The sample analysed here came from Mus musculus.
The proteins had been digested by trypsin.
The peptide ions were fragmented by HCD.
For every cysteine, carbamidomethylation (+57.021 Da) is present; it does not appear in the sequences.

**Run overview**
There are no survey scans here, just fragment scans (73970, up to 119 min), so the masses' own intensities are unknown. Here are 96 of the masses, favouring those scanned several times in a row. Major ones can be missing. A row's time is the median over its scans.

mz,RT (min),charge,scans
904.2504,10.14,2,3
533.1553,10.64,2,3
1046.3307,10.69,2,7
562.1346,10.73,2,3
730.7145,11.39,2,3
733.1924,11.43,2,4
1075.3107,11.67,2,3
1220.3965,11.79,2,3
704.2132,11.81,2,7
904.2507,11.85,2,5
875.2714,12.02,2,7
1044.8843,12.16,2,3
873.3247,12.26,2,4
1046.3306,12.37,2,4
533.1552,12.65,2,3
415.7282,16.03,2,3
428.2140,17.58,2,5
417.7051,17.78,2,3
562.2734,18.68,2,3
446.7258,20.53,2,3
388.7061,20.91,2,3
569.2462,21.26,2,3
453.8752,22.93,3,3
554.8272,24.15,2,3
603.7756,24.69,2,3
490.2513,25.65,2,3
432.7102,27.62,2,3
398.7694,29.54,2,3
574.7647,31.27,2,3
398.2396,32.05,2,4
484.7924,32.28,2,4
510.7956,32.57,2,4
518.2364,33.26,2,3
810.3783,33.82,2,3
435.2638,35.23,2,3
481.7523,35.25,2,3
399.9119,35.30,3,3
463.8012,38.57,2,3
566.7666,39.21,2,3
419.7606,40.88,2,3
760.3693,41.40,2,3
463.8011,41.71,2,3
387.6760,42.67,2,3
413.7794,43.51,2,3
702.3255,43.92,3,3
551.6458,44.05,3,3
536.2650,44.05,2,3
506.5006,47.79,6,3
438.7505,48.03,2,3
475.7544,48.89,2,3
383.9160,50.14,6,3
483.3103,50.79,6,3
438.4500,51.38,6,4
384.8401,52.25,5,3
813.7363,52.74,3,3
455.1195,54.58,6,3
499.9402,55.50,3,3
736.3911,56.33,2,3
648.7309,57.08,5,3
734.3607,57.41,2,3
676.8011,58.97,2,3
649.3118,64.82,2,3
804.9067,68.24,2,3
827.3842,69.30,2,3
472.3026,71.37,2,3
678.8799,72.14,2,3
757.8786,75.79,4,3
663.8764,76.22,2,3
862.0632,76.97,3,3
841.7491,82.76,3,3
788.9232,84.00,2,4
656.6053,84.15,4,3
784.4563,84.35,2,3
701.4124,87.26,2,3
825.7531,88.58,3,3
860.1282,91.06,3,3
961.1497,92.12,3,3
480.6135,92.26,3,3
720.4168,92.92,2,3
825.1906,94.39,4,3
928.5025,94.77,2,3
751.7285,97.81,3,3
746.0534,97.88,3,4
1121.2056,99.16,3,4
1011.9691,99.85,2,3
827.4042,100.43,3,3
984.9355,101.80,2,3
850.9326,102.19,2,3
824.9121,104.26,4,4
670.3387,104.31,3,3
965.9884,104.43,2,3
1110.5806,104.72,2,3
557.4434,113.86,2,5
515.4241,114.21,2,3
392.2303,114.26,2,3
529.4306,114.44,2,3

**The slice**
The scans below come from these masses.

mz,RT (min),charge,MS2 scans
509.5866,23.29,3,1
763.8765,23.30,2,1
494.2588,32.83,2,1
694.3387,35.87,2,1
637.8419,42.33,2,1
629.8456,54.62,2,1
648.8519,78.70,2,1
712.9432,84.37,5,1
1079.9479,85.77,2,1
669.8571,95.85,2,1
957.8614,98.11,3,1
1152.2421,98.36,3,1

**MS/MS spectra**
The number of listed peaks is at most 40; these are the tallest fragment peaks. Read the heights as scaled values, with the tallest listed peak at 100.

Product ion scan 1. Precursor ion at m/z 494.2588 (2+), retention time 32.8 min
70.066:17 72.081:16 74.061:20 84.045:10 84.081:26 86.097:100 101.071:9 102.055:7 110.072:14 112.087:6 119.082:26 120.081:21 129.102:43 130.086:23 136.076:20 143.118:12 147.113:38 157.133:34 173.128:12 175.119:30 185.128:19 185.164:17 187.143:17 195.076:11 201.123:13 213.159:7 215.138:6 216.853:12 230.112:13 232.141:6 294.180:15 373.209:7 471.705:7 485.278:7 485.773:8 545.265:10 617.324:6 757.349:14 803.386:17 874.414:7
Labelled peaks: 84.045 [imm(E-H2O)]; 86.097 [imm(L/I)]; 102.055 [imm(E)]; 112.087 [imm(R-NH3)]; 157.133 [a(2)+]; 175.119 [y(1)+]; 185.128 [b(2)+]; 617.324 [y(5)+]; 803.386 [y(7)+]; 874.414 [y(8)+]
Peptide candidates:
  LAGEEEALR, 0.99

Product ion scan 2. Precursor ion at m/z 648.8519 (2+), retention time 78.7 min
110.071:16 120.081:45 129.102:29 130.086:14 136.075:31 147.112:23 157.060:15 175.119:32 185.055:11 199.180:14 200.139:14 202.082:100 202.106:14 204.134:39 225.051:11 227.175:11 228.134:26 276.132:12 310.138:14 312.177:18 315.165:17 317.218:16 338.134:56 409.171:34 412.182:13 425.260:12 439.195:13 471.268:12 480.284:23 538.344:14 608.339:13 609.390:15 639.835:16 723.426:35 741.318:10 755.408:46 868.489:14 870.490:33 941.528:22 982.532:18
Labelled peaks: 120.081 [imm(F)]; 129.102 [y(1)-H2O+]; 130.086 [y(1)-NH3+]; 136.075 [imm(Y)]; 147.112 [y(1)+]; 185.055 [b(2)-NH3+]; 200.139 [NL-CO internal]; 202.082 [b(2)+]; 204.134 [y(2)+]; 228.134 [NL internal]; 276.132 [FQ internal]; 315.165 [b(3)+]; 317.218 [y(3)+]; 412.182 [b(4)-NH3+]; 439.195 [FQY internal]; 480.284 [y(4)+]; 608.339 [y(5)+]; 755.408 [y(6)+]; 868.489 [y(7)+]; 982.532 [y(8)+]
Peptide candidates:
  SNLNIFQYIGK, 0.99

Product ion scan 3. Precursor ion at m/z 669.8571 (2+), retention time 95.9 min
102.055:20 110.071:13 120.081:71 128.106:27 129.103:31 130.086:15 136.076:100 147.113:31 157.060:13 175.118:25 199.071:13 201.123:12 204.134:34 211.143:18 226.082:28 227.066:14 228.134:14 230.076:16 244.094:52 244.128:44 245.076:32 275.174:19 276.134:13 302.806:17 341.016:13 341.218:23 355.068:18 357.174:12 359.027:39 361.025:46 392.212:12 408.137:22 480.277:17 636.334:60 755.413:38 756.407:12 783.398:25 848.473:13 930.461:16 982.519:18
Compared with scan 2, the neutral mass is about 42.01 Da heavier. Recurring here: scan 2's y(1)+, y(2)+, y(4)+, y(6)+ and y(8)+. Moved by the same mass: scan 2's b(2)+ to 244.094, b(3)+ to 357.174.
Labelled peaks: 102.055 [a(1)+]; 120.081 [imm(F)]; 129.103 [y(1)-H2O+]; 130.086 [y(1)-NH3+]; 136.076 [imm(Y)]; 147.113 [y(1)+]; 204.134 [y(2)+]; 226.082 [b(2)-H2O+]; 227.066 [b(2)-NH3+]; 228.134 [NL internal]; 244.094 [b(2)+]; 276.134 [FQ internal]; 341.218 [LNI internal]; 357.174 [b(3)+]; 480.277 [y(4)+]; 755.413 [y(6)+]; 982.519 [y(8)+]
Peptide candidates:
  (+42.01)-SNLNIFQYIGK, 0.80

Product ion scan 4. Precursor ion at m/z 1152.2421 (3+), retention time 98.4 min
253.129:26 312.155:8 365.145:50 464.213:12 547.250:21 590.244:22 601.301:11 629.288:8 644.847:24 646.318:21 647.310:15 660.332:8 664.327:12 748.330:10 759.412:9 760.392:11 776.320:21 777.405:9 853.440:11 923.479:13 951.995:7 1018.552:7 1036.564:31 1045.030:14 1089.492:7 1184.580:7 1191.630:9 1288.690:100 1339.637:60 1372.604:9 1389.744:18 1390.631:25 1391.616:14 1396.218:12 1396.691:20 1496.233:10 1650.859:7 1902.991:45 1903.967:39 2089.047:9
Labelled peaks: 253.129 [y(2)+]; 312.155 [PDV internal]; 365.145 [b(3)+]; 464.213 [b(4)+]; 590.244 [PDVYD internal]; 644.847 [y(11)++]; 646.318 [b(6)-H2O+]; 647.310 [b(6)-NH3+]; 664.327 [b(6)+]; 759.412 [b(7)-H2O+]; 760.392 [b(7)-NH3+]; 776.320 [PDVYDW internal]; 777.405 [b(7)+]; 853.440 [y(7)+]; 951.995 [y(17)++]; 1045.030 [y(18)++]; 1191.630 [y(10)+]; 1288.690 [y(11)+]; 1339.637 [y(23)++]; 1389.744 [y(12)+]; 1396.218 [y(24)++]; 1496.233 [y(26)++]; 1902.991 [y(17)+]; 2089.047 [y(18)+]
Peptide candidates:
  SNYVSLLPDVYDWPESSLTPPQITEEKLPH, 0.90

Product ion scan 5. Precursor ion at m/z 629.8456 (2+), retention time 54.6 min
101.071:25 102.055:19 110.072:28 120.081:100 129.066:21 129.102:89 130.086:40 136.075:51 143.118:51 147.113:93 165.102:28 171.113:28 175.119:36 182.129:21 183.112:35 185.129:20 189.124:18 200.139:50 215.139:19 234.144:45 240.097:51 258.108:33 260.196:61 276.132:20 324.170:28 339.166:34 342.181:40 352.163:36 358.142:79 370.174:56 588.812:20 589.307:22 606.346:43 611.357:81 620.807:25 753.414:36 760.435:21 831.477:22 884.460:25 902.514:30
Labelled peaks: 101.071 [imm(Q)]; 102.055 [a(1)+]; 129.102 [y(1)-H2O+]; 130.086 [y(1)-NH3+]; 147.113 [y(1)+]; 240.097 [b(2)-H2O+]; 258.108 [b(2)+]; 260.196 [y(2)+]; 339.166 [b(3)-H2O+]; 760.435 [y(7)+]; 831.477 [y(8)+]; 902.514 [y(9)+]
Peptide candidates:
  EQVAAMQAGLLK, 0.99

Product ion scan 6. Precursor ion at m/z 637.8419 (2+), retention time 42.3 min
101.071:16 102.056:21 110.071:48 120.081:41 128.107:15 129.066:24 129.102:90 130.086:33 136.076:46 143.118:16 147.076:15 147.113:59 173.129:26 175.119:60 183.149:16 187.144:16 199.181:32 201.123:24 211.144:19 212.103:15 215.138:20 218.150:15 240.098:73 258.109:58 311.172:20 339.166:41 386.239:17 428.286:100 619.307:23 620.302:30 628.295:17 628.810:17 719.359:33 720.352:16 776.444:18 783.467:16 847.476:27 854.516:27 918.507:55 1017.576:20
Relative to scan 5, this peptide measures about 15.99 Da heavier. Recurring here: that scan's b(2)+ and y(1)+. Moved by the same mass: scan 5's y(8)+ to 847.476, y(9)+ to 918.507.
Labelled peaks: 101.071 [imm(Q)]; 102.056 [a(1)+]; 129.102 [y(1)-H2O+]; 130.086 [y(1)-NH3+]; 147.113 [y(1)+]; 240.098 [b(2)-H2O+]; 258.109 [b(2)+]; 339.166 [b(3)-H2O+]; 847.476 [y(8)+]; 854.516 [y(9)-CH4SO+]; 918.507 [y(9)+]; 1017.576 [y(10)+]
Peptide candidates:
  EQVAAM(+15.99)QAGLLK, 0.90

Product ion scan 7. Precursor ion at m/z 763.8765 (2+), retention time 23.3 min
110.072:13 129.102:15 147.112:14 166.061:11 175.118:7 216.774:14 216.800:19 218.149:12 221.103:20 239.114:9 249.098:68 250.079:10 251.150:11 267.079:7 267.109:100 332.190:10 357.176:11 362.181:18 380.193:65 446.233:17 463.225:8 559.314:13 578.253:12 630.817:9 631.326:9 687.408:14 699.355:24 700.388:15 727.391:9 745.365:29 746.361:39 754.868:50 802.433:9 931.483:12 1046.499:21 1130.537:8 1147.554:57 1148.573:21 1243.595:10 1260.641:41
Labelled peaks: 110.072 [imm(H)]; 129.102 [y(1)-H2O+]; 147.112 [y(1)+]; 218.149 [y(2)+]; 239.114 [a(2)+]; 249.098 [b(2)-H2O+]; 251.150 [HL internal]; 267.109 [b(2)+]; 332.190 [y(3)+]; 362.181 [b(3)-H2O+]; 380.193 [b(3)+]; 446.233 [y(4)+]; 463.225 [b(4)-H2O+]; 559.314 [y(5)+]; 578.253 [b(5)-H2O+]; 630.817 [y(11)++]; 687.408 [y(6)+]; 699.355 [y(12)++]; 754.868 [prec-H2O++]; 802.433 [y(7)+]; 931.483 [y(8)+]; 1046.499 [y(9)+]; 1130.537 [y(10)-NH3+]; 1147.554 [y(10)+]; 1243.595 [y(11)-NH3+]; 1260.641 [y(11)+]
Peptide candidates:
  EHLTDEDKLNNAK, 0.99

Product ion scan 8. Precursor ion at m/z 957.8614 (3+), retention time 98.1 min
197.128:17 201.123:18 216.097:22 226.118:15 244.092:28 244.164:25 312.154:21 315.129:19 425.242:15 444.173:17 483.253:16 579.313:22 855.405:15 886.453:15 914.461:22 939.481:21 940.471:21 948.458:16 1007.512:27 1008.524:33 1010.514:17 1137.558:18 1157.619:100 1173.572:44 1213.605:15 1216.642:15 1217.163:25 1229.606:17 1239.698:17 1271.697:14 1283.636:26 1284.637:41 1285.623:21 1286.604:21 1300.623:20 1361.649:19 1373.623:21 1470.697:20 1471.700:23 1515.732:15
Labelled peaks: 216.097 [a(2)+]; 244.092 [b(2)+]; 244.164 [y(2)+]; 315.129 [b(3)+]; 444.173 [b(4)+]; 579.313 [y(11)++]; 1157.619 [y(11)+]
Peptide candidates:
  NEAEMLAINKVFKIIPGVVDGEFLPK, 0.60

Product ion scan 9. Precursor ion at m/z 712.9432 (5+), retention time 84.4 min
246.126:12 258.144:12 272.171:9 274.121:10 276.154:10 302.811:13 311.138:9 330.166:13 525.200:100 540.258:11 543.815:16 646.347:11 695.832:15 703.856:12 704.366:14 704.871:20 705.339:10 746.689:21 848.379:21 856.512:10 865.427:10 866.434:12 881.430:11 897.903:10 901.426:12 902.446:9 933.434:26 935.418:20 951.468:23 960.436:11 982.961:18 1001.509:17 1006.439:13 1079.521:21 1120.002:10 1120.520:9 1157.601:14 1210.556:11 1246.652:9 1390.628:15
Labelled peaks: 258.144 [y(2)-H2O+]; 276.154 [y(2)+]; 540.258 [b(9)++]; 646.347 [y(5)+]; 695.832 [y(13)++]; 746.689 [y(20)+++]; 897.903 [y(16)++]; 901.426 [y(17)-CH4SO++]; 933.434 [y(17)++]; 951.468 [b(8)+]; 982.961 [y(18)++]; 1079.521 [b(9)+]; 1210.556 [b(10)+]; 1390.628 [y(13)+]
Peptide candidates:
  DVMQNHLLQMLCLVAM(+15.99)EKPATTGSDDVRDEK, 0.90

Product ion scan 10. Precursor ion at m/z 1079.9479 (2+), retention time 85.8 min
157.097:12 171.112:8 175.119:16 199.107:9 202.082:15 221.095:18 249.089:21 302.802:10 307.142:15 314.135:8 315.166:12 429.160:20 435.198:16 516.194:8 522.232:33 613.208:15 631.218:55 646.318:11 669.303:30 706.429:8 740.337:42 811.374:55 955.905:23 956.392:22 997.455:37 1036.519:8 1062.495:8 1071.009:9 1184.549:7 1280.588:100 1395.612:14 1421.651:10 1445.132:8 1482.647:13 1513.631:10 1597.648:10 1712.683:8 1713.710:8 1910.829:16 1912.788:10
Labelled peaks: 171.112 [TP-CO internal]; 199.107 [TP internal]; 221.095 [a(2)+]; 249.089 [b(2)+]; 307.142 [y(2)+]; 314.135 [PTD internal]; 429.160 [PTDD internal]; 435.198 [y(4)+]; 516.194 [PTDDS internal]; 522.232 [y(5)+]; 631.218 [PTDDSD internal]; 669.303 [y(6)+]; 740.337 [y(7)+]; 811.374 [y(8)+]; 955.905 [y(17)++]; 997.455 [y(9)+]; 1280.588 [y(11)+]; 1395.612 [y(12)+]; 1482.647 [y(13)+]; 1597.648 [y(14)+]; 1712.683 [y(15)+]; 1910.829 [y(17)+]
Peptide candidates:
  M(+15.99)TPTDDSDPWWAAFSGACK, 0.99

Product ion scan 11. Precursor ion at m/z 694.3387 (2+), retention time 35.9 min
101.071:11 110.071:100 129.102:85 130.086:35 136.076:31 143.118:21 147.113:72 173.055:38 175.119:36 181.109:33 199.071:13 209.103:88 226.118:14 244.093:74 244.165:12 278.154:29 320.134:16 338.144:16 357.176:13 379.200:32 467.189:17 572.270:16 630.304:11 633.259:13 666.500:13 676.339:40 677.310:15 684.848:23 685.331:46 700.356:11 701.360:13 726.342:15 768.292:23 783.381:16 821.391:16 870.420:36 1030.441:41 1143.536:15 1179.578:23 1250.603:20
Labelled peaks: 110.071 [imm(H)]; 129.102 [y(1)-H2O+]; 130.086 [y(1)-NH3+]; 147.113 [y(1)+]; 181.109 [a(2)+]; 209.103 [b(2)+]; 278.154 [y(2)+]; 320.134 [b(3)-H2O+]; 338.144 [b(3)+]; 379.200 [y(3)+]; 467.189 [b(4)+]; 685.331 [prec-H2O++]; 768.292 [b(6)+]; 1179.578 [y(9)+]; 1250.603 [y(10)+]
Peptide candidates:
  HAEEWDKITMK, 0.99

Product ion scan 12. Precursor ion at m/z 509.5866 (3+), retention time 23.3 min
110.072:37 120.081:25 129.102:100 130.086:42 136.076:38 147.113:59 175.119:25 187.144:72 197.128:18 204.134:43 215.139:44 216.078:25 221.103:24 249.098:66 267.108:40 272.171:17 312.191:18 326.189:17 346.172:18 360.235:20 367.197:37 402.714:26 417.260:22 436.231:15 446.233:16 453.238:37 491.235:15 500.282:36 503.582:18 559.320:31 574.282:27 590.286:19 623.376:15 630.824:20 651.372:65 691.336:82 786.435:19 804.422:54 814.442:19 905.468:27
The same neutral mass as scan 7, at another charge and at about the same time. Recurring here: that scan's b(2)+, y(1)+, y(4)+, y(5)+ and y(11)++.
Labelled peaks: 110.072 [imm(H)]; 129.102 [y(1)-H2O+]; 130.086 [y(1)-NH3+]; 147.113 [y(1)+]; 249.098 [b(2)-H2O+]; 267.108 [b(2)+]; 446.233 [y(4)+]; 503.582 [prec-H2O+++]; 559.320 [y(5)+]; 574.282 [y(10)++]; 630.824 [y(11)++]
Peptide candidates:
  EHLTDEDKLNNAK, 0.90

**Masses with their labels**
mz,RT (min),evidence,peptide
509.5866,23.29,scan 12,EHLTDEDKLNNAK
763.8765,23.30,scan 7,EHLTDEDKLNNAK
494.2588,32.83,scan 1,LAGEEEALR
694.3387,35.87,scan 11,HAEEWDKITMK
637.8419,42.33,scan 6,EQVAAM(+15.99)QAGLLK
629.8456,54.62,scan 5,EQVAAMQAGLLK
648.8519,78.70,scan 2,SNLNIFQYIGK
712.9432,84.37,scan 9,DVMQNHLLQMLCLVAM(+15.99)EKPATTGSDDVRDEK
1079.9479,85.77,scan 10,M(+15.99)TPTDDSDPWWAAFSGACK
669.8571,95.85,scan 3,(+42.01)-SNLNIFQYIGK (uncertain)
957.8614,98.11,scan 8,NEAEMLAINKVFKIIPGVVDGEFLPK (uncertain)
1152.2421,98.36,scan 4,SNYVSLLPDVYDWPESSLTPPQITEEKLPH